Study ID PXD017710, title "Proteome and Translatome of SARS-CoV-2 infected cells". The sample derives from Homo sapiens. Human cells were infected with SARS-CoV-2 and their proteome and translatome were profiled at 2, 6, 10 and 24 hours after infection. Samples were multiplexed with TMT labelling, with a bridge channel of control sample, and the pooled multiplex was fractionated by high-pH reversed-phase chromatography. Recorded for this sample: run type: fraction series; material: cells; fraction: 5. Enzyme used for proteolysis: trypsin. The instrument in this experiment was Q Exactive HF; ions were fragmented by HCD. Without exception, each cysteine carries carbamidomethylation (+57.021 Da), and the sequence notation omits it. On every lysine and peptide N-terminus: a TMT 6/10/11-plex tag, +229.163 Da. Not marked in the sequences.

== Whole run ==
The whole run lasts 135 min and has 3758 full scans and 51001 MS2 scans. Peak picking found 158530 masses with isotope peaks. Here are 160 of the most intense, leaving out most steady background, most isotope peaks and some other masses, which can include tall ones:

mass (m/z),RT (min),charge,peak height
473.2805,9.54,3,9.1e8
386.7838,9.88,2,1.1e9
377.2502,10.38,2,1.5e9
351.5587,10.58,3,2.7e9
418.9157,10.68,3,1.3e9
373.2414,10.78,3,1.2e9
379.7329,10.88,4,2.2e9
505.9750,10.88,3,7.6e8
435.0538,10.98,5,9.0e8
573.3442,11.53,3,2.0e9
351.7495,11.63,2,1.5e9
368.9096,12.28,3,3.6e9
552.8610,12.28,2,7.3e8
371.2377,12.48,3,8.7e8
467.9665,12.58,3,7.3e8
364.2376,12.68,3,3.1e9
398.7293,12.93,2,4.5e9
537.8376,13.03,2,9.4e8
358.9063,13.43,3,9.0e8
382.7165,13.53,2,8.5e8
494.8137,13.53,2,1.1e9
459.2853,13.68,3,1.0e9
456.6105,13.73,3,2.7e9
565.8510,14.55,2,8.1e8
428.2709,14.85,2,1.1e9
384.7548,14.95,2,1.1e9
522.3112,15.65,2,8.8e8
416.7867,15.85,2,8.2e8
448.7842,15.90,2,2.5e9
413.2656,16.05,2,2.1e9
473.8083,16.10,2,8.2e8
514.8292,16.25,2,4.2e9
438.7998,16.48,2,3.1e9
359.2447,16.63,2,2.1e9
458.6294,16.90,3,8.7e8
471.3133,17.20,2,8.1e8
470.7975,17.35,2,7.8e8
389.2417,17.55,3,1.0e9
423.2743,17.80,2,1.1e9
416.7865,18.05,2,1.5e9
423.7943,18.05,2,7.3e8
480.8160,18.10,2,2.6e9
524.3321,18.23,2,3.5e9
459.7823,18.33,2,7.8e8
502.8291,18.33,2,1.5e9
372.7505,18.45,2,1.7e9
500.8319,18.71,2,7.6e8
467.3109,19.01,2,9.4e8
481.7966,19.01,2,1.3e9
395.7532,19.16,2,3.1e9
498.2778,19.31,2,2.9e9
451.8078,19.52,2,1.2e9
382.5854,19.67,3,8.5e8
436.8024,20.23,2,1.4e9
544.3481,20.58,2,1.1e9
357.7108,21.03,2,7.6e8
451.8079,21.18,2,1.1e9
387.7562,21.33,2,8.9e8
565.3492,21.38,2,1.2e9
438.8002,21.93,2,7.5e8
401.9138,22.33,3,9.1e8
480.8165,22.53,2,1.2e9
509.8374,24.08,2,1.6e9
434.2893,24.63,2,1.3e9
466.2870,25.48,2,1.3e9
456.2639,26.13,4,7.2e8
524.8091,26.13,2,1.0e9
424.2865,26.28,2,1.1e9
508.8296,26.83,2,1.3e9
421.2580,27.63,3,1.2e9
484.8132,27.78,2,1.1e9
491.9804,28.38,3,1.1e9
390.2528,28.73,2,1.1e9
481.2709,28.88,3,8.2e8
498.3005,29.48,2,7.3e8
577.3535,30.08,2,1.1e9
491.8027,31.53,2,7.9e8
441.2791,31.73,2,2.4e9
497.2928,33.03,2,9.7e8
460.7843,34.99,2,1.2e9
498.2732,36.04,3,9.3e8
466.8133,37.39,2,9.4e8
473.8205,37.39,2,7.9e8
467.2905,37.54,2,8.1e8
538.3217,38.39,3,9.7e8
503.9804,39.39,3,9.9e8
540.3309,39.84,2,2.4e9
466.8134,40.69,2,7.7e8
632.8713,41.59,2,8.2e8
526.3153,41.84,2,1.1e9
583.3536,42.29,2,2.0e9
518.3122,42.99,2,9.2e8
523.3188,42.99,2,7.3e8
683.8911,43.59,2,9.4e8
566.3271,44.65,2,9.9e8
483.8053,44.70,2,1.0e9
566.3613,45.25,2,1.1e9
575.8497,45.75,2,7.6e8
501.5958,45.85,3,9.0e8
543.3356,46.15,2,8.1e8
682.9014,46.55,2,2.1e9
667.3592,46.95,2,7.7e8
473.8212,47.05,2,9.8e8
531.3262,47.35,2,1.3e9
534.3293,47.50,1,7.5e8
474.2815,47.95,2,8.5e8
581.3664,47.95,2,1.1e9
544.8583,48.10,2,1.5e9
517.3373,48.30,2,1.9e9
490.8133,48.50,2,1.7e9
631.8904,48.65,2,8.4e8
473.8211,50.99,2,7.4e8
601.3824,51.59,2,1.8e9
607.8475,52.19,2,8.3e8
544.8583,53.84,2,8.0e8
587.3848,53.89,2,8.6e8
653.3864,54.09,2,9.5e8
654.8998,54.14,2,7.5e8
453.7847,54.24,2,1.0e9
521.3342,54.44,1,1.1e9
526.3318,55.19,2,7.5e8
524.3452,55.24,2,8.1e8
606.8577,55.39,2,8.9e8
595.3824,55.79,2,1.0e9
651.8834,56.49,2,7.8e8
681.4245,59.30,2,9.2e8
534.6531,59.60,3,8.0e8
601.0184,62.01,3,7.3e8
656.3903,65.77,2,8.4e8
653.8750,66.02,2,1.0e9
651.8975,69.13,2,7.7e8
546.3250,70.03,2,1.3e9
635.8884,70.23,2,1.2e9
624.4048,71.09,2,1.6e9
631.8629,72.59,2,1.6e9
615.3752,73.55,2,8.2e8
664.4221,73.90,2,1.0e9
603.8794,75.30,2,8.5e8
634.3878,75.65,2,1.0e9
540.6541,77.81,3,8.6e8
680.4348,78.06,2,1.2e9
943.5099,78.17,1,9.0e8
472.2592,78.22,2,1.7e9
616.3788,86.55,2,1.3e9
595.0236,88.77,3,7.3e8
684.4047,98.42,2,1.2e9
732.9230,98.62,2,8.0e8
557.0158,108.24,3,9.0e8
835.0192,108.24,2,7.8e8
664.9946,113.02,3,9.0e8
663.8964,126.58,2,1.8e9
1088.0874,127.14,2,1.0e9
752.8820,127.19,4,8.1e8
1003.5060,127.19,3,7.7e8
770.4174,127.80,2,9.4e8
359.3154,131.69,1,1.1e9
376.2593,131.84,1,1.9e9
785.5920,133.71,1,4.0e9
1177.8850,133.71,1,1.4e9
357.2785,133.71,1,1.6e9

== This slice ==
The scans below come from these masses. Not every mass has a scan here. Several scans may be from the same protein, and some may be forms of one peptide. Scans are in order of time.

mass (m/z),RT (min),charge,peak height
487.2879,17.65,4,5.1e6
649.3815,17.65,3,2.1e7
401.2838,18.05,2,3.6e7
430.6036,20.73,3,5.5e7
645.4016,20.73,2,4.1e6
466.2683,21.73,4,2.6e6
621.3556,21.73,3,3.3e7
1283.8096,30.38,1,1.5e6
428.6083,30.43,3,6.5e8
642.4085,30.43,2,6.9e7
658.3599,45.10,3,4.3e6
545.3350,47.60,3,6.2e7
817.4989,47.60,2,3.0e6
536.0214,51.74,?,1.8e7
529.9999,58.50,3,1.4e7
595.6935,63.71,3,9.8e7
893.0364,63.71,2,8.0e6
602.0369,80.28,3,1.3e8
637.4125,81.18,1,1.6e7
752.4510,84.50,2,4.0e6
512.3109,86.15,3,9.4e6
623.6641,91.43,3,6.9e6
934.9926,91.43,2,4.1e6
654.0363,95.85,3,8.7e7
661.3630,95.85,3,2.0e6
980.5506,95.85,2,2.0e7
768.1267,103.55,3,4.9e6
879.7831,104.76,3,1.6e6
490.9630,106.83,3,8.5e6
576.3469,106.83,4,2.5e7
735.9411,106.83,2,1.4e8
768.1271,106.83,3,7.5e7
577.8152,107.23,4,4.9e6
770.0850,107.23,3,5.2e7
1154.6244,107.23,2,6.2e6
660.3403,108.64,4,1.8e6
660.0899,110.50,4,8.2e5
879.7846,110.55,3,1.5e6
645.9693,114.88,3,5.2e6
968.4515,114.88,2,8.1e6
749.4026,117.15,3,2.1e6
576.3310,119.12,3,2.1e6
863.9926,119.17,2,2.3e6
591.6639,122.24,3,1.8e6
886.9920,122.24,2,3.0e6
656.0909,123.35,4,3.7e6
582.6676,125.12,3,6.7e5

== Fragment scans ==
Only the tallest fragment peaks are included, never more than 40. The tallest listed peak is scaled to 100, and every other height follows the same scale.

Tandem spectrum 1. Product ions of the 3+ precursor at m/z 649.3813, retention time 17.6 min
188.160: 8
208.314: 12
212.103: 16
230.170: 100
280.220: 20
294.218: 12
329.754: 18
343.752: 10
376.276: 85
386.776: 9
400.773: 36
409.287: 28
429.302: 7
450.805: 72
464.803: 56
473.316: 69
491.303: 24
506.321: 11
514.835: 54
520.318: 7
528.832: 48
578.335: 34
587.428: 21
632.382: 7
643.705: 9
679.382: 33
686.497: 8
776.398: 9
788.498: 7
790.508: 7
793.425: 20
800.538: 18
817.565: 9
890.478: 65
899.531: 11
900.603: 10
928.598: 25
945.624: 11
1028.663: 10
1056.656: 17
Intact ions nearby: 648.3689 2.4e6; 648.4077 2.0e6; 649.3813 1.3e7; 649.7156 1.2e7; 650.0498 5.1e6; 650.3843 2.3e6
Marked peaks: 376.276 (y1), 491.303 (y2), 578.335 (y3), 679.382 (y4), 793.425 (y5), 890.478 (y6), 587.428 (b1), 294.218 (b1++), 686.497 (b2), 343.752 (b2++), 800.538 (b3), 400.773 (b3++), 928.598 (b4), 464.803 (b4++), 1056.656 (b5), 528.832 (b5++), 776.398 (y5-NH3), 520.318 (b5-NH3++), 900.603 (a4), 1028.663 (a5), 643.705 (precursor-NH3+++), 212.103 (internal PN), 230.170 (intact tag)
Leading candidate: KVNQQPNTSDK
P(correct): 0.99

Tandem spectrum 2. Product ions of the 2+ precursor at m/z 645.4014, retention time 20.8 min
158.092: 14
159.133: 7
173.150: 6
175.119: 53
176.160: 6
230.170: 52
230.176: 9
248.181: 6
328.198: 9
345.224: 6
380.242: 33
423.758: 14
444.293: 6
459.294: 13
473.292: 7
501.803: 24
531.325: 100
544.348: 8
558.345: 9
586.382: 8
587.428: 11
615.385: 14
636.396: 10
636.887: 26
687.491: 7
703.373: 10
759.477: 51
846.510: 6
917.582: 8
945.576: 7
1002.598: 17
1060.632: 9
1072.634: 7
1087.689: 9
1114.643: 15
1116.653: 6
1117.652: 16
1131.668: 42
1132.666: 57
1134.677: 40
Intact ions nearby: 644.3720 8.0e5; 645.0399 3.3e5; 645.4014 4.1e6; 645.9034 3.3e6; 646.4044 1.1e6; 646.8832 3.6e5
Marked peaks: 175.119 (y1), 345.224 (y3), 444.293 (y4), 531.325 (y5), 703.373 (y7), 587.428 (b1), 759.477 (b3), 846.510 (b4), 423.758 (b4++), 945.576 (b5), 473.292 (b5++), 1002.598 (b6), 501.803 (b6++), 558.345 (b7++), 158.092 (y1-NH3), 328.198 (y3-NH3), 917.582 (a5), 636.396 (precursor-H2O++), 636.887 (precursor-NH3++), 230.170 (intact tag)
Leading candidate: KGDSVGLR
P(correct): 0.99

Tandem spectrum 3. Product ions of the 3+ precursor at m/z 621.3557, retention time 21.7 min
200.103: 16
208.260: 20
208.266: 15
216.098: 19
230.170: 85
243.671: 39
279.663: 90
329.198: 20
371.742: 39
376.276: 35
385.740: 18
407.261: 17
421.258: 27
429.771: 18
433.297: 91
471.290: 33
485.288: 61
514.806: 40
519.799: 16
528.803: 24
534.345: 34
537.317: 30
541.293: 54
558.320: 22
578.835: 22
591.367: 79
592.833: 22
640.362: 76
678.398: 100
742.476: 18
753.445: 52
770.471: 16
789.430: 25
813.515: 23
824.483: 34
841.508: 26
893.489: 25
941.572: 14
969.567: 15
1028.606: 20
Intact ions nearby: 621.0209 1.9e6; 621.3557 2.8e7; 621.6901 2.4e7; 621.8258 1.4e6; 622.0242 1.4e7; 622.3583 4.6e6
Marked peaks: 376.276 (y1), 433.297 (y2), 534.345 (y3), 591.367 (y4), 678.398 (y5), 893.489 (y7), 558.320 (b3), 279.663 (b3++), 329.198 (b4++), 770.471 (b5), 385.740 (b5++), 841.508 (b6), 421.258 (b6++), 969.567 (b7), 485.288 (b7++), 528.803 (b8++), 592.833 (b9++), 789.430 (y6-NH3), 541.293 (b3-NH3), 640.362 (b4-NH3), 753.445 (b5-NH3), 824.483 (b6-NH3), 519.799 (b8-H2O++), 742.476 (a5), 813.515 (a6), 941.572 (a7), 200.103 (internal AQ), 216.098 (internal QS), 230.170 (intact tag)
Leading candidate: GRDVIAQSQSGTGK
P(correct): 0.99

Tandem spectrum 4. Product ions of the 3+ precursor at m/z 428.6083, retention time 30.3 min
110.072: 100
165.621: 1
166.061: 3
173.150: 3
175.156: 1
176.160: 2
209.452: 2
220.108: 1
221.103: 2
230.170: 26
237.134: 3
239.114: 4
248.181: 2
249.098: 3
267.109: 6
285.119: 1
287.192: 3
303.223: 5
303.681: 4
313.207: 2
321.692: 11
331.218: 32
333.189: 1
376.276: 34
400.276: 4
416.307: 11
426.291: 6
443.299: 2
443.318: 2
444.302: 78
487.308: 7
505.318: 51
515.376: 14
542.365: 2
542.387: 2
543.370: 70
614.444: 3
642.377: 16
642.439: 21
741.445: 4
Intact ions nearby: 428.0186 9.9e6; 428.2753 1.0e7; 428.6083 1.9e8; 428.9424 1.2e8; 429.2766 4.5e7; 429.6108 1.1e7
Marked peaks: 376.276 (y1), 505.318 (y2), 642.377 (y3), 321.692 (y3++), 741.445 (y4), 331.218 (b1), 444.302 (b2), 543.370 (b3), 642.439 (b4), 487.308 (y2-H2O), 426.291 (b2-H2O), 303.223 (a1), 416.307 (a2), 515.376 (a3), 614.444 (a4), 237.134 (internal VH), 239.114 (internal HE-CO), 249.098 (internal HE-H2O), 267.109 (internal HE), 110.072 (Imm-H), 230.170 (intact tag)
Leading candidate: TLVVHEK
P(correct): 0.99

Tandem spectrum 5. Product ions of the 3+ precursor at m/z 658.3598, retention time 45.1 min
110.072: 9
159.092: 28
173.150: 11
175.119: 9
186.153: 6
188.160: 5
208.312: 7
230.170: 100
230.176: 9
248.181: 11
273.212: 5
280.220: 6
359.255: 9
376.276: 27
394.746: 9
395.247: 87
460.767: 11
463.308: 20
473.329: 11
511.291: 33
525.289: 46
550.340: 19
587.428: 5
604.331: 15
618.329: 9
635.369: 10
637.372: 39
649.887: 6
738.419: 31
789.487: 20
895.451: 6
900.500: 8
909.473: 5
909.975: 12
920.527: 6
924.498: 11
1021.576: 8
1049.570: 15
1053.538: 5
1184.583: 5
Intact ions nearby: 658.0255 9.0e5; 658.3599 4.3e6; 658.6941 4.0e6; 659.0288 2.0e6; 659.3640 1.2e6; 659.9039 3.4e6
Marked peaks: 376.276 (y1), 463.308 (y2), 550.340 (y3), 637.372 (y4), 738.419 (y5), 924.498 (y6), 1053.538 (y7), 1184.583 (y8), 587.428 (b1), 789.487 (b3), 395.247 (b3++), 920.527 (b4), 460.767 (b4++), 1049.570 (b5), 525.289 (b5++), 618.329 (b6++), 1021.576 (a5), 159.092 (Imm-W), 230.170 (intact tag)
Leading candidate: KSDMEWTSSSK
P(correct): 0.99

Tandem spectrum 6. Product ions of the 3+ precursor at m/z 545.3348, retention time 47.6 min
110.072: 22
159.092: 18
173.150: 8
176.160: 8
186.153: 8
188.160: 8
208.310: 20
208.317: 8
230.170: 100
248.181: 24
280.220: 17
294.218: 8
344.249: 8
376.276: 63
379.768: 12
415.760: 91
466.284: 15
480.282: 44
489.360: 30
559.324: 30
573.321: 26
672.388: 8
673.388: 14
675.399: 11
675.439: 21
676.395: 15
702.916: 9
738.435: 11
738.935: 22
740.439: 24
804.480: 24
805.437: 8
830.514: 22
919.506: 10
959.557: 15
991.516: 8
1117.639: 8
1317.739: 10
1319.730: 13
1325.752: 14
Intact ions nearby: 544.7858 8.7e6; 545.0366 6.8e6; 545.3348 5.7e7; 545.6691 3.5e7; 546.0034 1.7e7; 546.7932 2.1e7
Marked peaks: 376.276 (y1), 489.360 (y2), 675.439 (y3), 804.480 (y4), 919.506 (y5), 294.218 (b1++), 830.514 (b3), 415.760 (b3++), 959.557 (b4), 480.282 (b4++), 573.321 (b5++), 159.092 (Imm-W), 230.170 (intact tag)
Leading candidate: KQDEWIK
P(correct): 0.99

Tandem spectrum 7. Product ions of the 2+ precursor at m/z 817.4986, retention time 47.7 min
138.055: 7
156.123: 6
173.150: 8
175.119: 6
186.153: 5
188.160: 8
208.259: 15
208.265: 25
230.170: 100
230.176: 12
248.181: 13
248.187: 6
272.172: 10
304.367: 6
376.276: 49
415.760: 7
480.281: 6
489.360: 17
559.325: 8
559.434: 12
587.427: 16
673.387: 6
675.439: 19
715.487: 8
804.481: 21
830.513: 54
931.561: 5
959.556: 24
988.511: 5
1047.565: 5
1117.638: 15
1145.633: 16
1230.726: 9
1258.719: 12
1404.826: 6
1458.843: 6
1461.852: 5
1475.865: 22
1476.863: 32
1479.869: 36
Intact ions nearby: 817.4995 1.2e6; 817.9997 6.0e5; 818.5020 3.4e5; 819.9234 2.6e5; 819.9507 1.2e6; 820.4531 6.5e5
Same neutral mass as scan 6, in a different charge state and at about the same time. Shared peaks include that scan's b3, b4, b4++, y1, y2, y3 and y4.
Marked peaks: 376.276 (y1), 489.360 (y2), 675.439 (y3), 804.481 (y4), 1047.565 (y6), 587.427 (b1), 715.487 (b2), 830.513 (b3), 959.556 (b4), 480.281 (b4++), 1145.633 (b5), 1258.719 (b6), 559.434 (a1), 931.561 (a4), 1117.638 (a5), 1230.726 (a6), 230.170 (intact tag)
Leading candidate: KQDEWIK
P(correct): 0.99

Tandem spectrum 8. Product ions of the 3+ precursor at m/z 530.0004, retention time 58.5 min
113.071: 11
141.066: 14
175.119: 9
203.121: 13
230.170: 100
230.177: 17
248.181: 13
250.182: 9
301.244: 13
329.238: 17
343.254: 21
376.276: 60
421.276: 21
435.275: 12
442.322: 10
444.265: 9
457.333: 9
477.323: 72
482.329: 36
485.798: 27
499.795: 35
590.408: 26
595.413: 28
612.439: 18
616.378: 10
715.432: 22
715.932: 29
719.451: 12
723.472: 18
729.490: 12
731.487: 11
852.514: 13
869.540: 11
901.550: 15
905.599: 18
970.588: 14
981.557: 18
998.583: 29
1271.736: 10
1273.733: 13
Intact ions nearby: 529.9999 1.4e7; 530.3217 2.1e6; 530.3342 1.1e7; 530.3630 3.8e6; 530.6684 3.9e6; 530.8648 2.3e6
Marked peaks: 376.276 (y1), 477.323 (y2), 590.408 (y3), 719.451 (y4), 343.254 (b1), 250.182 (b2++), 612.439 (b3), 869.540 (b5), 435.275 (b5++), 998.583 (b6), 499.795 (b6++), 482.329 (b2-NH3), 595.413 (b3-NH3), 723.472 (b4-NH3), 852.514 (b5-NH3), 981.557 (b6-NH3), 970.588 (a6), 230.170 (intact tag)
Leading candidate: LRLQEEITK
P(correct): 0.99

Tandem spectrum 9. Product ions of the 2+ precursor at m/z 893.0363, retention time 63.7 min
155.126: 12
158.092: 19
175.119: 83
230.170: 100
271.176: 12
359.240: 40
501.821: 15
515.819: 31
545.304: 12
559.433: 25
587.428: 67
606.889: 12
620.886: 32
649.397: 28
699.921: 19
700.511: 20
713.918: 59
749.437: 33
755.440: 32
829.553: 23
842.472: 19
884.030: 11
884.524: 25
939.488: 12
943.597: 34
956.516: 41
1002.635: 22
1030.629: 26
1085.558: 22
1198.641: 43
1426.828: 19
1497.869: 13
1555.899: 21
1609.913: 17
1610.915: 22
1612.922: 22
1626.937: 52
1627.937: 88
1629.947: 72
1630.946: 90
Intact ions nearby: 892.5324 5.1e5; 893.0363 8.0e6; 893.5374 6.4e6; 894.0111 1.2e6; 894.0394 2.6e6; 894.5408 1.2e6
Marked peaks: 175.119 (y1), 359.240 (y3), 545.304 (y5), 755.440 (y7), 842.472 (y8), 956.516 (y9), 1085.558 (y10), 1198.641 (y11), 587.428 (b1), 700.511 (b2), 829.553 (b3), 943.597 (b4), 1030.629 (b5), 620.886 (b7++), 649.397 (b8++), 1426.828 (b9), 713.918 (b9++), 1497.869 (b10), 749.437 (b10++), 158.092 (y1-NH3), 271.176 (y2-NH3), 939.488 (y9-NH3), 559.433 (a1), 1002.635 (a5), 884.030 (precursor-H2O++), 884.524 (precursor-NH3++), 230.170 (intact tag)
Leading candidate: KLENSPLGEALR
P(correct): 0.99

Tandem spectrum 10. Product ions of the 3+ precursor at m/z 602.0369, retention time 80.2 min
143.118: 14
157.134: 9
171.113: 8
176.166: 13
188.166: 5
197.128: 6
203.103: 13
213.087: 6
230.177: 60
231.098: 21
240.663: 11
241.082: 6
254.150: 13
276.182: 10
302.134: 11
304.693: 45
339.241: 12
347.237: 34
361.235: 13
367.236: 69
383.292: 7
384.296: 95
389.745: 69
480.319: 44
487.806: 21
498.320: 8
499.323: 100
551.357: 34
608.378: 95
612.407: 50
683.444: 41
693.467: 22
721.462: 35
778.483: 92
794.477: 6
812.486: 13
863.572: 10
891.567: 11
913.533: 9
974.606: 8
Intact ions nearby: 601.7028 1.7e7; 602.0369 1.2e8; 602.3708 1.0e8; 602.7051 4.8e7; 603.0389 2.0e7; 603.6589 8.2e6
Marked peaks: 863.572 (y5), 367.236 (y4-NH3++), 974.606 (y6-H2O), 487.806 (y6-H2O++)
Leading candidate: SLGPVGAELAFKR via the M+1 peak
P(correct): 0.60
Close rivals: PTAIWTKDGK, probability 0.10
The evidence is split between these peptides.

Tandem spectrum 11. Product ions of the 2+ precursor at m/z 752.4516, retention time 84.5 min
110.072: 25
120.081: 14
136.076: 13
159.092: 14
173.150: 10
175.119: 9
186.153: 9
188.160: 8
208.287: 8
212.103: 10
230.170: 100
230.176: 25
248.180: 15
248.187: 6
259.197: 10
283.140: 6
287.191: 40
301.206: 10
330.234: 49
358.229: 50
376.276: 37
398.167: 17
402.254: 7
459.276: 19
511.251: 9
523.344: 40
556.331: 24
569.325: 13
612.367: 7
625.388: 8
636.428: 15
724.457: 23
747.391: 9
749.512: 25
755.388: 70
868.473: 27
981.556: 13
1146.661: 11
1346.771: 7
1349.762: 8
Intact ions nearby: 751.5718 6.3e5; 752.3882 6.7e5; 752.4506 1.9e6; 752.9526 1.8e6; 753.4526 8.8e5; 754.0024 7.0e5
Marked peaks: 376.276 (y1), 523.344 (y2), 636.428 (y3), 749.512 (y4), 287.191 (b1), 358.229 (b2), 569.325 (b4), 755.388 (b6), 868.473 (b7), 981.556 (b8), 259.197 (a1), 330.234 (a2), 212.103 (internal PN), 283.140 (internal APN), 398.167 (internal PNAD), 511.251 (internal PNADL), 120.081 (Imm-F), 230.170 (intact tag)
Leading candidate: GAPNADLIFK
P(correct): 0.99

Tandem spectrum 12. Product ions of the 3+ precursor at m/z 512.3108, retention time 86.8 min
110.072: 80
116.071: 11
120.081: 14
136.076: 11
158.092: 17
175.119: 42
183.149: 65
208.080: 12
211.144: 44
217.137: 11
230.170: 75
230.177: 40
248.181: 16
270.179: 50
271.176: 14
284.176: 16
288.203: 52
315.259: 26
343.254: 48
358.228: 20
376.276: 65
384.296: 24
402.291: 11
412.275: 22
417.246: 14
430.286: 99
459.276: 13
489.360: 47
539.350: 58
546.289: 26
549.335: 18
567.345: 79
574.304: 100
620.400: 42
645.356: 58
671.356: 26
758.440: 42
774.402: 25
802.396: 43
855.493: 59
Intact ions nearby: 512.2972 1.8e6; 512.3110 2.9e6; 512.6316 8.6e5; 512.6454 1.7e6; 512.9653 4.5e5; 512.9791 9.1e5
Marked peaks: 175.119 (y1), 288.203 (y2), 417.246 (y3), 546.289 (y4), 645.356 (y5), 758.440 (y6), 855.493 (y7), 343.254 (b1), 430.286 (b2), 567.345 (b3), 284.176 (b3++), 158.092 (y1-NH3), 271.176 (y2-NH3), 412.275 (b2-H2O), 549.335 (b3-H2O), 315.259 (a1), 402.291 (a2), 539.350 (a3), 183.149 (internal LP-CO), 211.144 (internal LP), 110.072 (Imm-H), 230.170 (intact tag)
Leading candidate: ISHLPLVEELR
P(correct): 0.99

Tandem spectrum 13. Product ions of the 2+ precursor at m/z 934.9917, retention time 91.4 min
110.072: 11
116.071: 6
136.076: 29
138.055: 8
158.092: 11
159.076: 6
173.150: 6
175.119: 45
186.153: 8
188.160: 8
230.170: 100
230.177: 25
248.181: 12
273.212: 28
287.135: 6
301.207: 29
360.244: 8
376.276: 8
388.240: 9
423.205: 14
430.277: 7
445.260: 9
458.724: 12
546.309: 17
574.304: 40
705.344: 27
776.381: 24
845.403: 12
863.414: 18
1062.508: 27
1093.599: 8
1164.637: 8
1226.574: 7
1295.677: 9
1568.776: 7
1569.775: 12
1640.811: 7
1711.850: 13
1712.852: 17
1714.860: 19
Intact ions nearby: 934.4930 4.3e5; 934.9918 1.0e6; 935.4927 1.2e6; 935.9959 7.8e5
Marked peaks: 175.119 (y1), 430.277 (y4), 1093.599 (y10), 1164.637 (y11), 1295.677 (y12), 1568.776 (y15), 301.207 (b1), 388.240 (b2), 445.260 (b3), 574.304 (b4), 705.344 (b5), 776.381 (b6), 863.414 (b7), 1062.508 (b9), 158.092 (y1-NH3), 845.403 (b7-H2O), 273.212 (a1), 360.244 (a2), 546.309 (a4), 159.076 (internal AS), 287.135 (internal SAQ), 136.076 (Imm-Y), 230.170 (intact tag), 1569.775 (y15 13C)
Leading candidate: ASGEMASAQYITAALR
P(correct): 0.99

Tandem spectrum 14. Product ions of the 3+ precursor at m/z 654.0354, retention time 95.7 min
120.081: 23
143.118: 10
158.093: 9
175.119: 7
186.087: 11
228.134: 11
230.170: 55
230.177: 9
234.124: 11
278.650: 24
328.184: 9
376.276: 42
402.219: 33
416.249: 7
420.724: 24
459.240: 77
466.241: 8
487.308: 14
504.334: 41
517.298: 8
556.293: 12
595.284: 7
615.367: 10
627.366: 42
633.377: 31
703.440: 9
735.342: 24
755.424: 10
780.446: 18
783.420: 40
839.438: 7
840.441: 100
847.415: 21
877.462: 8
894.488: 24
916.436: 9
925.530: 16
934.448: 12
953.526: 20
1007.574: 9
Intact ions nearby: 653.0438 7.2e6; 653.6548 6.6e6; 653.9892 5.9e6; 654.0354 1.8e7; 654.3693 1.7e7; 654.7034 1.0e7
Marked peaks: 376.276 (y1), 504.334 (y2), 633.377 (y3), 780.446 (y4), 894.488 (y5), 1007.574 (y6), 402.219 (b2), 459.240 (b3), 556.293 (b4), 783.420 (b6), 840.441 (b7), 953.526 (b8), 487.308 (y2-NH3), 615.367 (y3-H2O), 877.462 (y5-NH3), 755.424 (a6), 925.530 (a8), 158.093 (internal QG-CO), 186.087 (internal QG), 228.134 (internal VQ), 120.081 (Imm-F), 230.170 (intact tag)
Leading candidate: GDGPVQGIINFEQK
P(correct): 0.99
Likely interfering peptide: WTSQDSLLGM[Oxidation]EFSGR (3+, m/z 653.66): 175.119 (y1), 466.241 (y4), 517.298 (b2), 595.284 (y5), 847.415 (b5), 934.448 (b6)

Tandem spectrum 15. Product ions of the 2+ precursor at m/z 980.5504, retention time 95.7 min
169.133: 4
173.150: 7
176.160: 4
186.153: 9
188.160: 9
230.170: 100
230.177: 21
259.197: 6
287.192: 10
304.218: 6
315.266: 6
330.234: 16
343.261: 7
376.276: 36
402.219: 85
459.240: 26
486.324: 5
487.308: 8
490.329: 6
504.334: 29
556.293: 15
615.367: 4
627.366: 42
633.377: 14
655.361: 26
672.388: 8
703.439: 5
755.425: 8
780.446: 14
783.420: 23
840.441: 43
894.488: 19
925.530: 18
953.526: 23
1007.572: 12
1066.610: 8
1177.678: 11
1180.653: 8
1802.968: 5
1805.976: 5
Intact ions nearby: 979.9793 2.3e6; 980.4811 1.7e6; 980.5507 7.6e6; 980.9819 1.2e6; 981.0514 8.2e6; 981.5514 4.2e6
Same neutral mass as scan 14, at another charge and at about the same time. Shared peaks include that scan's b7, b8, y1, y2, y3, y4, y5 and y6.
Marked peaks: 376.276 (y1), 504.334 (y2), 633.377 (y3), 780.446 (y4), 894.488 (y5), 1007.572 (y6), 1177.678 (y8), 287.192 (b1), 402.219 (b2), 459.240 (b3), 556.293 (b4), 655.361 (b5), 783.420 (b6), 840.441 (b7), 953.526 (b8), 1066.610 (b9), 1180.653 (b10), 486.324 (y2-H2O), 487.308 (y2-NH3), 615.367 (y3-H2O), 259.197 (a1), 627.366 (a5), 755.425 (a6), 925.530 (a8), 230.170 (intact tag)
Leading candidate: GDGPVQGIINFEQK
P(correct): 0.99

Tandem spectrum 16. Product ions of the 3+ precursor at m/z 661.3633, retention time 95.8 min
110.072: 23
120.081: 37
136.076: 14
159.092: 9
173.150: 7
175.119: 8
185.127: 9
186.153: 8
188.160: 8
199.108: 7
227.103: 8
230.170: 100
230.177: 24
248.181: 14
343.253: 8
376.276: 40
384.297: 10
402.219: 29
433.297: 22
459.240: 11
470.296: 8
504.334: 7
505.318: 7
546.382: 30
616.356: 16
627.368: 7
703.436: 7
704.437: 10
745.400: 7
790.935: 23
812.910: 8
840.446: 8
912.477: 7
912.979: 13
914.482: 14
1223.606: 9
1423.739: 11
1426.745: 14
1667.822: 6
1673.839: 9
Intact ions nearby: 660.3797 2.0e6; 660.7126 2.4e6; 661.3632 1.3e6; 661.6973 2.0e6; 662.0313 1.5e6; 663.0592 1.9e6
Marked peaks: 376.276 (y1), 504.334 (y2), 790.935 (y12++), 402.219 (b2), 459.240 (b3), 840.446 (b7), 120.081 (Imm-F), 230.170 (intact tag)
Leading candidate: GDGPVQGIINFEQK with a sodium ion in place of a proton (+21.982 Da); the site is not settled
P(correct): 0.40

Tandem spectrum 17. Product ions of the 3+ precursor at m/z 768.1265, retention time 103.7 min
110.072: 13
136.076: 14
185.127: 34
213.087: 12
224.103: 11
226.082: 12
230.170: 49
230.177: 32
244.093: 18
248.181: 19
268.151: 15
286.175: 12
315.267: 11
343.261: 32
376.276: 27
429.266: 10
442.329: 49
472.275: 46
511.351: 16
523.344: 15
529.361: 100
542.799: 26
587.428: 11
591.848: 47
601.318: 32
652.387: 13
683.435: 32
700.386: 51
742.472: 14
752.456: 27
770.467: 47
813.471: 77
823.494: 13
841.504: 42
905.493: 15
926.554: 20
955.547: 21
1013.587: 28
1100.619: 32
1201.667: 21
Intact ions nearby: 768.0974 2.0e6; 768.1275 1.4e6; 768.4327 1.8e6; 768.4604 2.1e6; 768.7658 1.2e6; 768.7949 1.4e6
Marked peaks: 376.276 (y1), 523.344 (y2), 652.387 (y3), 587.428 (b1), 591.848 (b7++), 230.170 (intact tag)
Leading candidate: KAPNTPDILEIEFK
P(correct): 0.75

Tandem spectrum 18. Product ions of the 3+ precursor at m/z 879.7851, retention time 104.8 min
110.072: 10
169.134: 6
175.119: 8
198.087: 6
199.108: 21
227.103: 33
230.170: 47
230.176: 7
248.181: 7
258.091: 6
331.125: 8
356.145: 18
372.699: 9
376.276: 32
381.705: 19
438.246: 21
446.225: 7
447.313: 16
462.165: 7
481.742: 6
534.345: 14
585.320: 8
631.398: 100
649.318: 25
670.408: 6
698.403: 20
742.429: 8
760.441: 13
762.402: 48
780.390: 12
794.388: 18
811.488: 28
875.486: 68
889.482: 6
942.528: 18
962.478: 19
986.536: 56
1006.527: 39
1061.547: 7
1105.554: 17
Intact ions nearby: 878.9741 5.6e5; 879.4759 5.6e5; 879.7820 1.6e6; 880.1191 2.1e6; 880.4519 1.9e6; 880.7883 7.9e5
Marked peaks: 376.276 (y1), 447.313 (y2), 534.345 (y3), 631.398 (y4), 760.441 (y5), 889.482 (y6), 986.536 (y7), 649.318 (b4), 762.402 (b5), 875.486 (b6), 1006.527 (b7), 742.429 (y5-H2O), 585.320 (b4-CH4SO), 698.403 (b5-CH4SO), 811.488 (b6-CH4SO), 942.528 (b7-CH4SO), 199.108 (internal PE-CO), 227.103 (internal PE), 331.125 (internal GSAD), 356.145 (internal PEE), 230.170 (intact tag)
Leading candidate: NGM[Oxidation]TLLMMGSADALPEEPSAK
P(correct): 0.99

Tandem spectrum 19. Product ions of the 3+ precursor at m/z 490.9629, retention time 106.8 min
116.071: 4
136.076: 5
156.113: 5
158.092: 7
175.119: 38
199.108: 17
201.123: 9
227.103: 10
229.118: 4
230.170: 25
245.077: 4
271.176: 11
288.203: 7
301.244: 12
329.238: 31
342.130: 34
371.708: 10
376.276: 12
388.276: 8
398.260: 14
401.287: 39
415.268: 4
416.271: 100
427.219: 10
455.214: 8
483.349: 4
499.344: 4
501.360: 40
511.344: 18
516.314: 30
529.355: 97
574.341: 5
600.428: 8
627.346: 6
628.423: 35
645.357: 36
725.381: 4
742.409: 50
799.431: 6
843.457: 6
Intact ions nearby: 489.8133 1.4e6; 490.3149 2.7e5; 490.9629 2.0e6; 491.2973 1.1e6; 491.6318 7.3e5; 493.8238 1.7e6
Marked peaks: 175.119 (y1), 288.203 (y2), 401.287 (y3), 516.314 (y4), 645.357 (y5), 742.409 (y6), 371.708 (y6++), 843.457 (y7), 329.238 (b1), 416.271 (b2), 529.355 (b3), 628.423 (b4), 158.092 (y1-NH3), 271.176 (y2-NH3), 627.346 (y5-H2O), 725.381 (y6-NH3), 398.260 (b2-H2O), 511.344 (b3-H2O), 301.244 (a1), 388.276 (a2), 501.360 (a3), 600.428 (a4), 199.108 (internal TP), 201.123 (internal SI), 227.103 (internal PE), 229.118 (internal DI), 245.077 (internal ED), 342.130 (internal PED), 427.219 (internal VTPE), 455.214 (internal PEDI), 230.170 (intact tag)
Leading candidate: VSIVTPEDILR
P(correct): 0.99

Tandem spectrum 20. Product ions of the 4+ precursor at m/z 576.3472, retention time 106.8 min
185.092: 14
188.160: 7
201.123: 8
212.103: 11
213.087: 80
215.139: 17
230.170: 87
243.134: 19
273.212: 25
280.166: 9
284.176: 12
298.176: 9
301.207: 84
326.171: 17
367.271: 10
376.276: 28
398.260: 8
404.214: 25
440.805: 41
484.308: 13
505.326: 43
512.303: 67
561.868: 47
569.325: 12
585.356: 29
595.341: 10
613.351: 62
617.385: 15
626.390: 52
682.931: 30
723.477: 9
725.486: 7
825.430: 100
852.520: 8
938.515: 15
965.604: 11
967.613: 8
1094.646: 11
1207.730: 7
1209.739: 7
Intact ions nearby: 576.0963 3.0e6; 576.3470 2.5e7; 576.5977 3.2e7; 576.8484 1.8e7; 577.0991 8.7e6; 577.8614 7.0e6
Marked peaks: 376.276 (y1), 367.271 (y2++), 440.805 (y3++), 505.326 (y4++), 561.868 (y5++), 626.390 (y6++), 682.931 (y7++), 301.207 (b1), 398.260 (b2), 512.303 (b3), 613.351 (b4), 825.430 (b6), 938.515 (b7), 617.385 (y6-H2O++), 595.341 (b4-H2O), 273.212 (a1), 484.308 (a3), 585.356 (a4), 185.092 (internal PD-CO), 212.103 (internal PN), 213.087 (internal PD), 215.139 (internal LE-CO), 243.134 (internal LE), 326.171 (internal PDI), 230.170 (intact tag)
Leading candidate: APNTPDILEIEFKK
P(correct): 0.99

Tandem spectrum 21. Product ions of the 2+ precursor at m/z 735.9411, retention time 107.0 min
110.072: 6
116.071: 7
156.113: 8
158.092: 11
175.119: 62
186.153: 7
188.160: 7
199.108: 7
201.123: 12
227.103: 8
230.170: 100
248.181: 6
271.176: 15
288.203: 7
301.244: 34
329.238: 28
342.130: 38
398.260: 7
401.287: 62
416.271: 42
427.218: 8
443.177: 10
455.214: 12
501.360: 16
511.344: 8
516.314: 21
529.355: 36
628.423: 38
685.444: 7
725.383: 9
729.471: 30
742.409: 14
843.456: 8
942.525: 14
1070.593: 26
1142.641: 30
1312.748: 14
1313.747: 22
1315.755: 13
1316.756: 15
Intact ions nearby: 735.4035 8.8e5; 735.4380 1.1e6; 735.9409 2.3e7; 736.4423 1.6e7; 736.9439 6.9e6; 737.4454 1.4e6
Same neutral mass as scan 19, at another charge and at about the same time. The peaks in common include scan 19's b3, b4, y1, y2, y3, y4, y6 and y7.
Marked peaks: 175.119 (y1), 288.203 (y2), 401.287 (y3), 516.314 (y4), 742.409 (y6), 843.456 (y7), 942.525 (y8), 1142.641 (y10), 329.238 (b1), 416.271 (b2), 529.355 (b3), 628.423 (b4), 729.471 (b5), 1070.593 (b8), 158.092 (y1-NH3), 271.176 (y2-NH3), 725.383 (y6-NH3), 398.260 (b2-H2O), 511.344 (b3-H2O), 301.244 (a1), 501.360 (a3), 199.108 (internal TP), 201.123 (internal SI), 227.103 (internal PE), 342.130 (internal PED), 427.218 (internal VTPE), 443.177 (internal TPED), 455.214 (internal PEDI), 230.170 (intact tag)
Leading candidate: VSIVTPEDILR
P(correct): 0.99

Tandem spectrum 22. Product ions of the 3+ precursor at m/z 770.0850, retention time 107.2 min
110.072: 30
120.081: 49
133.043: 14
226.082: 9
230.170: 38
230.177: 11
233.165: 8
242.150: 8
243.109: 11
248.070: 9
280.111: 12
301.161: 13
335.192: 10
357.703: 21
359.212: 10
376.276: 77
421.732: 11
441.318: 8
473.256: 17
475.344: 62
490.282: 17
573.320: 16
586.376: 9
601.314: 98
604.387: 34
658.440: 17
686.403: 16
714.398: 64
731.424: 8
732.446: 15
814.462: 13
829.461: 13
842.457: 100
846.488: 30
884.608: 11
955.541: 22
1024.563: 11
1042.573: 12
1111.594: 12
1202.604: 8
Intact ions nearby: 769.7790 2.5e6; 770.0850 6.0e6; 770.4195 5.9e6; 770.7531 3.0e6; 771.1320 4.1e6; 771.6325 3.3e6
Marked peaks: 376.276 (y1), 475.344 (y2), 604.387 (y3), 732.446 (y4), 846.488 (y5), 359.212 (b1), 473.256 (b2), 601.314 (b3), 714.398 (b4), 842.457 (b5), 955.541 (b6), 1042.573 (b7), 1202.604 (b8), 586.376 (y3-H2O), 829.461 (y5-NH3), 1024.563 (b7-H2O), 573.320 (a3), 686.403 (a4), 814.462 (a5), 242.150 (internal QL), 243.109 (internal NQ), 248.070 (internal SC), 120.081 (Imm-F), 133.043 (Imm-C(cam)), 230.170 (intact tag)
Leading candidate: ENQLQLSCFINQEVK
P(correct): 0.99

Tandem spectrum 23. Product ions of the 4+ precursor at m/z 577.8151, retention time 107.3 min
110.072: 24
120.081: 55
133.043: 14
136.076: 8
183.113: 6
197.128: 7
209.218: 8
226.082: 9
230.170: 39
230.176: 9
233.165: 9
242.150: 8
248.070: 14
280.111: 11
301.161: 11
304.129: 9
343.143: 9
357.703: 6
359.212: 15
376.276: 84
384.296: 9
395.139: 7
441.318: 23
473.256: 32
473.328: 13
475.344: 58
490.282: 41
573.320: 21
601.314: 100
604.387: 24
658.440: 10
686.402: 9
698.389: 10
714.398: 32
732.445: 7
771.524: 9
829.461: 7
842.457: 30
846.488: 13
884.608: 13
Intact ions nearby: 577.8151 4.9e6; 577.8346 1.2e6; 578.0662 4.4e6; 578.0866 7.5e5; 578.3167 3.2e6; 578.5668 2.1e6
Same neutral mass as scan 22, at another charge and at about the same time. Recurring here: that scan's b3, b4, b5, y1, y2, y3, y4 and y5.
Marked peaks: 376.276 (y1), 475.344 (y2), 604.387 (y3), 732.445 (y4), 846.488 (y5), 359.212 (b1), 473.256 (b2), 601.314 (b3), 714.398 (b4), 842.457 (b5), 829.461 (y5-NH3), 686.402 (a4), 242.150 (internal QL), 248.070 (internal SC), 395.139 (internal SCF), 120.081 (Imm-F), 133.043 (Imm-C(cam)), 230.170 (intact tag)
Leading candidate: ENQLQLSCFINQEVK
P(correct): 0.99

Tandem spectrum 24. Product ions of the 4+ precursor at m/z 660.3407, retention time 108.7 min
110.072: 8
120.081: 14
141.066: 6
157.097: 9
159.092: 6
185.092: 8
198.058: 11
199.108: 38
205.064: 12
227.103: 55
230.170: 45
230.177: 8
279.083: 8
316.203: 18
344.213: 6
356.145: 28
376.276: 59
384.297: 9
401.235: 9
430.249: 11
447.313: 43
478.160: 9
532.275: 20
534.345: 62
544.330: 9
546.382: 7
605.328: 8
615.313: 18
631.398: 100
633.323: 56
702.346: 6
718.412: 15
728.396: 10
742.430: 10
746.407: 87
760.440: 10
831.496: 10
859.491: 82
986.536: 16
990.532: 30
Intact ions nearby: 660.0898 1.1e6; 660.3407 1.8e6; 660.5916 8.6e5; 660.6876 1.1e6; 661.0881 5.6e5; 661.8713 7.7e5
Marked peaks: 376.276 (y1), 447.313 (y2), 534.345 (y3), 631.398 (y4), 316.203 (y4++), 760.440 (y5), 986.536 (y7), 344.213 (b1), 401.235 (b2), 532.275 (b3), 633.323 (b4), 746.407 (b5), 859.491 (b6), 990.532 (b7), 742.430 (y5-H2O), 615.313 (b4-H2O), 728.396 (b5-H2O), 605.328 (a4), 718.412 (a5), 831.496 (a6), 157.097 (internal PS-CO), 185.092 (internal PS), 199.108 (internal PE-CO), 205.064 (internal M[Oxidation]G), 227.103 (internal PE), 279.083 (internal MM[Oxidation]), 356.145 (internal PEE), 230.170 (intact tag)
Leading candidate: NGMTLLMM[Oxidation]GSADALPEEPSAK via the M+1 peak
P(correct): 0.95

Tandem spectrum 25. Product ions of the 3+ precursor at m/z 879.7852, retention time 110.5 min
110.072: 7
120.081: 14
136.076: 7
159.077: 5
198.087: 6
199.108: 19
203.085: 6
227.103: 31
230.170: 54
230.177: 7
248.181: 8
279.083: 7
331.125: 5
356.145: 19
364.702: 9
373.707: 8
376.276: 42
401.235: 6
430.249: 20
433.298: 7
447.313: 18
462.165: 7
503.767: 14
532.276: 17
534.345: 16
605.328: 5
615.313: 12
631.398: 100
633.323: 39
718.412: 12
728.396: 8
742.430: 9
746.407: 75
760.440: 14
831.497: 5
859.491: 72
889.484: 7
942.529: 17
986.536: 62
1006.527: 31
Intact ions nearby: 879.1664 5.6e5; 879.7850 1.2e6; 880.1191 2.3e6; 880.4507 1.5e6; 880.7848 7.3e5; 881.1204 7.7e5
Same precursor as scan 18, but 6 min later. A modification may sit on another residue here, which would move the fragments between the two sites. The peaks in common include that scan's b7, y1, y2, y3, y4, y5, y6 and y7.
Marked peaks: 376.276 (y1), 447.313 (y2), 534.345 (y3), 631.398 (y4), 760.440 (y5), 889.484 (y6), 986.536 (y7), 401.235 (b2), 532.276 (b3), 633.323 (b4), 746.407 (b5), 859.491 (b6), 1006.527 (b7), 742.430 (y5-H2O), 615.313 (b4-H2O), 728.396 (b5-H2O), 942.529 (b7-CH4SO), 605.328 (a4), 718.412 (a5), 831.497 (a6), 159.077 (internal SA), 199.108 (internal PE-CO), 227.103 (internal PE), 279.083 (internal M[Oxidation]M), 331.125 (internal GSAD), 356.145 (internal PEE), 230.170 (intact tag)
Leading candidate: NGMTLLM[Oxidation]MGSADALPEEPSAK
P(correct): 0.99

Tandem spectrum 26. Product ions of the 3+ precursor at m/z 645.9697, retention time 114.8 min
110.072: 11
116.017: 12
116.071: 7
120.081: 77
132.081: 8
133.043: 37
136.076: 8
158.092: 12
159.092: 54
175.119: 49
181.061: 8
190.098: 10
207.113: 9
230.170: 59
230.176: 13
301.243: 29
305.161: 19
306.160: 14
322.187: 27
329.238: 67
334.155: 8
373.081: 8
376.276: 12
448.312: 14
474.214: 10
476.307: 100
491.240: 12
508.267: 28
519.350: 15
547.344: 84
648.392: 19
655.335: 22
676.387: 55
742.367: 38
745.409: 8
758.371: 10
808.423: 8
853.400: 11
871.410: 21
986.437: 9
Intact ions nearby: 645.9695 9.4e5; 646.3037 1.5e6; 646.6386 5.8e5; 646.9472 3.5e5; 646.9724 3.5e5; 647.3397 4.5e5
Marked peaks: 175.119 (y1), 322.187 (y2), 508.267 (y3), 655.335 (y4), 742.367 (y5), 871.410 (y6), 986.437 (y7), 329.238 (b1), 476.307 (b2), 547.344 (b3), 676.387 (b4), 158.092 (y1-NH3), 305.161 (y2-NH3), 491.240 (y3-NH3), 853.400 (y6-H2O), 301.243 (a1), 448.312 (a2), 519.350 (a3), 648.392 (a4), 306.160 (internal FW-CO), 334.155 (internal FW), 120.081 (Imm-F), 133.043 (Imm-C(cam)), 159.092 (Imm-W), 230.170 (intact tag)
Leading candidate: VFAECNDESFWFR
P(correct): 0.99

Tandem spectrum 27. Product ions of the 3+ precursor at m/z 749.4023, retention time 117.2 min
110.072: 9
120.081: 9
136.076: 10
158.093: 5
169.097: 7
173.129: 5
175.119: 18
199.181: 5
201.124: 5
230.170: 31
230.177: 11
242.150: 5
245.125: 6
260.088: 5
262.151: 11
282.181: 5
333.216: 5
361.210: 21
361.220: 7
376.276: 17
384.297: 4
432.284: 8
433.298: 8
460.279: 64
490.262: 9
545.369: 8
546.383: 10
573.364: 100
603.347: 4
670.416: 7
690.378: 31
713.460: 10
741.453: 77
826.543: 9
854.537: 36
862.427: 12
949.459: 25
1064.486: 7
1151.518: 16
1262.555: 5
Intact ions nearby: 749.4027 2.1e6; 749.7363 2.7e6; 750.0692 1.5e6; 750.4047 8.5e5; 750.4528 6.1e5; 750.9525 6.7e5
Marked peaks: 175.119 (y1), 262.151 (y2), 361.220 (y3), 490.262 (y4), 603.347 (y5), 690.378 (y6), 862.427 (y8), 949.459 (y9), 1064.486 (y10), 1151.518 (y11), 361.210 (b1), 460.279 (b2), 573.364 (b3), 670.416 (b4), 741.453 (b5), 854.537 (b6), 158.093 (y1-NH3), 245.125 (y2-NH3), 1262.555 (y12-NH3), 333.216 (a1), 432.284 (a2), 545.369 (a3), 713.460 (a5), 826.543 (a6), 169.097 (internal PA), 173.129 (internal SI-CO), 201.124 (internal SI), 242.150 (internal IQ), 260.088 (internal DSG), 282.181 (internal IPA), 230.170 (intact tag)
Leading candidate: MVIPALIQSDSGDSIEVSR
P(correct): 0.99

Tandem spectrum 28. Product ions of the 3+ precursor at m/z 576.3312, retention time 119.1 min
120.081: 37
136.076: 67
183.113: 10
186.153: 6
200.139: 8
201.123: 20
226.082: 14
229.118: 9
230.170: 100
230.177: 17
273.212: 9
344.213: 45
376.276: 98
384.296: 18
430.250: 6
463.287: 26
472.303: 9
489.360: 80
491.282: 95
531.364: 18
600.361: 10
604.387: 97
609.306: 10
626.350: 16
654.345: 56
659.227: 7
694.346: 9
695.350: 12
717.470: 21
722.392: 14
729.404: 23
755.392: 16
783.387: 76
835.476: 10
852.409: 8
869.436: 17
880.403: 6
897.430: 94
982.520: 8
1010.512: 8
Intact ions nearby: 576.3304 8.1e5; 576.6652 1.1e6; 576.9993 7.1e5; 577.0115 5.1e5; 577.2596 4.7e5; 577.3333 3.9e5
Marked peaks: 376.276 (y1), 489.360 (y2), 604.387 (y3), 717.470 (y4), 344.213 (b1), 491.282 (b2), 654.345 (b3), 783.387 (b4), 897.430 (b5), 1010.512 (b6), 880.403 (b5-NH3), 463.287 (a2), 626.350 (a3), 755.392 (a4), 869.436 (a5), 982.520 (a6), 201.123 (internal ID-CO), 229.118 (internal ID), 120.081 (Imm-F), 136.076 (Imm-Y), 230.170 (intact tag)
Leading candidate: NFYENLIDLK
P(correct): 0.99

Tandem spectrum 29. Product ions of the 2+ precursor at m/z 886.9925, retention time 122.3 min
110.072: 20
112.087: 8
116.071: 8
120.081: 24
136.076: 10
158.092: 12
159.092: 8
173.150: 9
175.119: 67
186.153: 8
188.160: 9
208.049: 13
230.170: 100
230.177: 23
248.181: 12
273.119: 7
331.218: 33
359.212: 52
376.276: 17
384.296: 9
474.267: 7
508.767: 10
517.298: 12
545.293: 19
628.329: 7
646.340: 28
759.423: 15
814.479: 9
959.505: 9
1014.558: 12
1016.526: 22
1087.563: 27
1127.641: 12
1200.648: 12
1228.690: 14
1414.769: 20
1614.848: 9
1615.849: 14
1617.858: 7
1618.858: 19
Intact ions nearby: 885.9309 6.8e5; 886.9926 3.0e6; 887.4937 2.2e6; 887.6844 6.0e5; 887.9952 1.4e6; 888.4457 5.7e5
Marked peaks: 175.119 (y1), 474.267 (y4), 814.479 (y8), 1014.558 (y10), 1127.641 (y11), 1228.690 (y12), 1414.769 (y13), 359.212 (b1), 545.293 (b2), 646.340 (b3), 759.423 (b4), 959.505 (b6), 1016.526 (b7), 1087.563 (b8), 1200.648 (b9), 158.092 (y1-NH3), 273.119 (y2-NH3), 628.329 (b3-H2O), 331.218 (a1), 517.298 (a2), 112.087 (Imm-R-NH3), 159.092 (Imm-W), 230.170 (intact tag)
Leading candidate: EWTLEAGALVLADR
P(correct): 0.99

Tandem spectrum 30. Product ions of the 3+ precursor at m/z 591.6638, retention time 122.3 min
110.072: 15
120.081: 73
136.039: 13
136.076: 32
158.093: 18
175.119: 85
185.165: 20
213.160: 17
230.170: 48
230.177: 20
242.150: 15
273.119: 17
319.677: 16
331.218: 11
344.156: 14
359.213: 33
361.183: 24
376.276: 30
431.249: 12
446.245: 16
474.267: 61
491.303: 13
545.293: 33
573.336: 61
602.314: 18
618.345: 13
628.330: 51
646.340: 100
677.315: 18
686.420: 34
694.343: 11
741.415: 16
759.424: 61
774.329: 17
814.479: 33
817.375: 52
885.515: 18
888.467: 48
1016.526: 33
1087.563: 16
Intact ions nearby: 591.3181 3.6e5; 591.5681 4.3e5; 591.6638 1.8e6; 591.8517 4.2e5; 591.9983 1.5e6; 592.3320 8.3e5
The same neutral mass as scan 29, at another charge and at about the same time. Recurring here: scan 29's b2, b3, b4, b7, b8, y1, y4 and y8.
Marked peaks: 175.119 (y1), 361.183 (y3), 474.267 (y4), 573.336 (y5), 686.420 (y6), 814.479 (y8), 885.515 (y9), 359.213 (b1), 545.293 (b2), 646.340 (b3), 759.424 (b4), 888.467 (b5), 1016.526 (b7), 1087.563 (b8), 158.093 (y1-NH3), 273.119 (y2-NH3), 344.156 (y3-NH3), 628.330 (b3-H2O), 741.415 (b4-H2O), 331.218 (a1), 618.345 (a3), 185.165 (internal LV-CO), 213.160 (internal LV), 242.150 (internal GAL), 230.170 (intact tag)
Leading candidate: EWTLEAGALVLADR
P(correct): 0.99

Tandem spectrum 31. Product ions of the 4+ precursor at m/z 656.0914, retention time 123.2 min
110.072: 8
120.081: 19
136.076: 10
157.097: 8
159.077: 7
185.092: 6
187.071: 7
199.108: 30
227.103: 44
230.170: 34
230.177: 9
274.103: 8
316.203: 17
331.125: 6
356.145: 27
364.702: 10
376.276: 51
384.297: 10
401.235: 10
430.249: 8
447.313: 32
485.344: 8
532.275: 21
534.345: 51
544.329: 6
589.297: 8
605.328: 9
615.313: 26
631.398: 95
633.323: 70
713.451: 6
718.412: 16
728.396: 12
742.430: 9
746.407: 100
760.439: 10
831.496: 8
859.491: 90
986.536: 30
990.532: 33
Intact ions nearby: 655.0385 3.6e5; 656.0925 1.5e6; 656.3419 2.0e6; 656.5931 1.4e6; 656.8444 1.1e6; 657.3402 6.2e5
Compared with scan 18, the neutral mass is about 16.00 Da lighter. Shared peaks include scan 18's y1, y2, y3, y4, y5 and y7. Moved by the same mass: that scan's b4 to 633.323, b5 to 746.407, b6 to 859.491, b7 to 990.532.
Marked peaks: 376.276 (y1), 447.313 (y2), 534.345 (y3), 631.398 (y4), 316.203 (y4++), 760.439 (y5), 986.536 (y7), 401.235 (b2), 532.275 (b3), 633.323 (b4), 746.407 (b5), 859.491 (b6), 990.532 (b7), 742.430 (y5-H2O), 615.313 (b4-H2O), 728.396 (b5-H2O), 605.328 (a4), 718.412 (a5), 831.496 (a6), 157.097 (internal PS-CO), 159.077 (internal SA), 185.092 (internal PS), 187.071 (internal AD), 199.108 (internal PE-CO), 227.103 (internal PE), 274.103 (internal SAD), 331.125 (internal GSAD), 356.145 (internal PEE), 230.170 (intact tag)
Leading candidate: NGMTLLMMGSADALPEEPSAK
P(correct): 0.99

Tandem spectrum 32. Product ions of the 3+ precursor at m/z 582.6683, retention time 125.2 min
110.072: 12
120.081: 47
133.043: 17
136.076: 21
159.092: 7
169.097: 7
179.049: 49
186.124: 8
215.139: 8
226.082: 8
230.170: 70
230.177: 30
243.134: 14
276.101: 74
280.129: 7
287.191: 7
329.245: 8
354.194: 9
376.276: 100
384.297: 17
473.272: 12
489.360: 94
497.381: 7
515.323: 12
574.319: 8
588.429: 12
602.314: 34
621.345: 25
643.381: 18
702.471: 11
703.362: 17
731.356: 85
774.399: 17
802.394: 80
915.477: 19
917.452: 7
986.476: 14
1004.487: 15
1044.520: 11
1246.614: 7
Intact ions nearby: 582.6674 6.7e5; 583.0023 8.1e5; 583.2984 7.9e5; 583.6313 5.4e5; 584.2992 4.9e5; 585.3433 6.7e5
Marked peaks: 376.276 (y1), 489.360 (y2), 588.429 (y3), 702.471 (y4), 287.191 (b1), 473.272 (b2), 602.314 (b3), 731.356 (b4), 802.394 (b5), 915.477 (b6), 1044.520 (b7), 574.319 (a3), 703.362 (a4), 774.399 (a5), 215.139 (internal LE-CO), 243.134 (internal LE), 159.092 (Imm-W), 230.170 (intact tag)
Leading candidate: GWEEALENVIK
P(correct): 0.99

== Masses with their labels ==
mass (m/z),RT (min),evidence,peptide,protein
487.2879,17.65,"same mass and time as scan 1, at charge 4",KVNQQPNTSDK,USP14
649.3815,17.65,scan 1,KVNQQPNTSDK,USP14
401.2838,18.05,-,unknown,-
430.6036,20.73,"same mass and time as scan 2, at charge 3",KGDSVGLR,TJP1 (or a close relative)
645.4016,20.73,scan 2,KGDSVGLR,TJP1 (or a close relative)
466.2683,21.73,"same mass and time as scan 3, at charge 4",GRDVIAQSQSGTGK,EIF4A3
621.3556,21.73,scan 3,GRDVIAQSQSGTGK,EIF4A3
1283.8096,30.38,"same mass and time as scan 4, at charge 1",TLVVHEK,SOD1
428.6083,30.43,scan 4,TLVVHEK,SOD1
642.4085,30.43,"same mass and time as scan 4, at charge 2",TLVVHEK,SOD1
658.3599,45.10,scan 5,KSDMEWTSSSK,HLTF
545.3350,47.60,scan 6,KQDEWIK,USP14
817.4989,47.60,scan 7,KQDEWIK,USP14
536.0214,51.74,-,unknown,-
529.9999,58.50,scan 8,LRLQEEITK,USP14
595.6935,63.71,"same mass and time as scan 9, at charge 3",KLENSPLGEALR,OCIAD1
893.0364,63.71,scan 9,KLENSPLGEALR,OCIAD1
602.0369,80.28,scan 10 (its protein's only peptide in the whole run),SLGPVGAELAFKR via the M+1 peak (uncertain),"MAK, if the peptide is right (rests on one peptide)"
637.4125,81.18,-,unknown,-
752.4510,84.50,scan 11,GAPNADLIFK,UPF2
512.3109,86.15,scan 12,ISHLPLVEELR,MCM2
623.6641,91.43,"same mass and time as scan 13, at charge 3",ASGEMASAQYITAALR,USP14
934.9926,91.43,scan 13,ASGEMASAQYITAALR,USP14
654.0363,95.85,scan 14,GDGPVQGIINFEQK,SOD1
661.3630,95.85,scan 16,"GDGPVQGIINFEQK, carrying a sodium ion in place of a proton (+21.982 Da) at an undetermined site (only a guess)","SOD1, if the peptide is right"
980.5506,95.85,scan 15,GDGPVQGIINFEQK,SOD1
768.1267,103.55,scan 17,KAPNTPDILEIEFK (uncertain),"ASS1, if the peptide is right"
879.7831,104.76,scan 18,NGM[Oxidation]TLLMMGSADALPEEPSAK,USP14
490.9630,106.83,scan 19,VSIVTPEDILR,USP14
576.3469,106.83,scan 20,APNTPDILEIEFKK,ASS1
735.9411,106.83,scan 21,VSIVTPEDILR,USP14
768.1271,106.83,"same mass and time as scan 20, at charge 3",APNTPDILEIEFKK,ASS1
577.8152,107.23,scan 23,ENQLQLSCFINQEVK,USP14
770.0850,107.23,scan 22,ENQLQLSCFINQEVK,USP14
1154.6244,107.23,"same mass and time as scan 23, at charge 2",ENQLQLSCFINQEVK,USP14
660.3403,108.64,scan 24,NGMTLLMM[Oxidation]GSADALPEEPSAK via the M+1 peak,USP14
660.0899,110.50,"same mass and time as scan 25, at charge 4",NGMTLLM[Oxidation]MGSADALPEEPSAK,USP14
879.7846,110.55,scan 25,NGMTLLM[Oxidation]MGSADALPEEPSAK,USP14
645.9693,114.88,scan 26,VFAECNDESFWFR,OCIAD1
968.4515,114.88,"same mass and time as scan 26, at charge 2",VFAECNDESFWFR,OCIAD1
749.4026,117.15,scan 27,MVIPALIQSDSGDSIEVSR,HEATR1
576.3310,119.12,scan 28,NFYENLIDLK,UPF2
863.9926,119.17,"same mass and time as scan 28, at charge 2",NFYENLIDLK,UPF2
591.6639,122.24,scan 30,EWTLEAGALVLADR,MCM2
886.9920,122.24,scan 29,EWTLEAGALVLADR,MCM2
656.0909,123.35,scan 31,NGMTLLMMGSADALPEEPSAK,USP14
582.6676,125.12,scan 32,GWEEALENVIK,HEATR1

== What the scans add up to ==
- Scans 1, 6, 7, 8, 13, 18, 19, 21, 22, 23, 24, 25 and 31: 7 peptides of Ubiquitin carboxyl-terminal hydrolase 14 (USP14, P54578). These scans cover residues 65-85, 142-157, 270-284, 292-300, 381-391, 443-449 and 455-465 of its 494 residues.
- Scans 4, 14 and 15: 2 peptides of Superoxide dismutase [Cu-Zn] (SOD1, P00441). These scans cover residues 11-24 and 117-123 of its 154 residues. Scan 16 may belong here too.
- Scans 9 and 26: 2 peptides of OCIA domain-containing protein 1 (OCIAD1, Q9NX40). These scans cover residues 34-46 and 104-115 of its 245 residues.
- Scans 11 and 28: 2 peptides of Regulator of nonsense transcripts 2 (UPF2, Q9HAU5). These scans cover residues 466-475 and 1257-1266 of its 1272 residues.
- Scans 12, 29 and 30: 2 peptides of DNA replication licensing factor MCM2 (MCM2, P49736). These scans cover residues 285-295 and 568-581 of its 904 residues.
- Scans 27 and 32: 2 peptides of HEAT repeat-containing protein 1 (HEATR1, Q9H583). These scans cover residues 639-649 and 1352-1370 of its 2144 residues.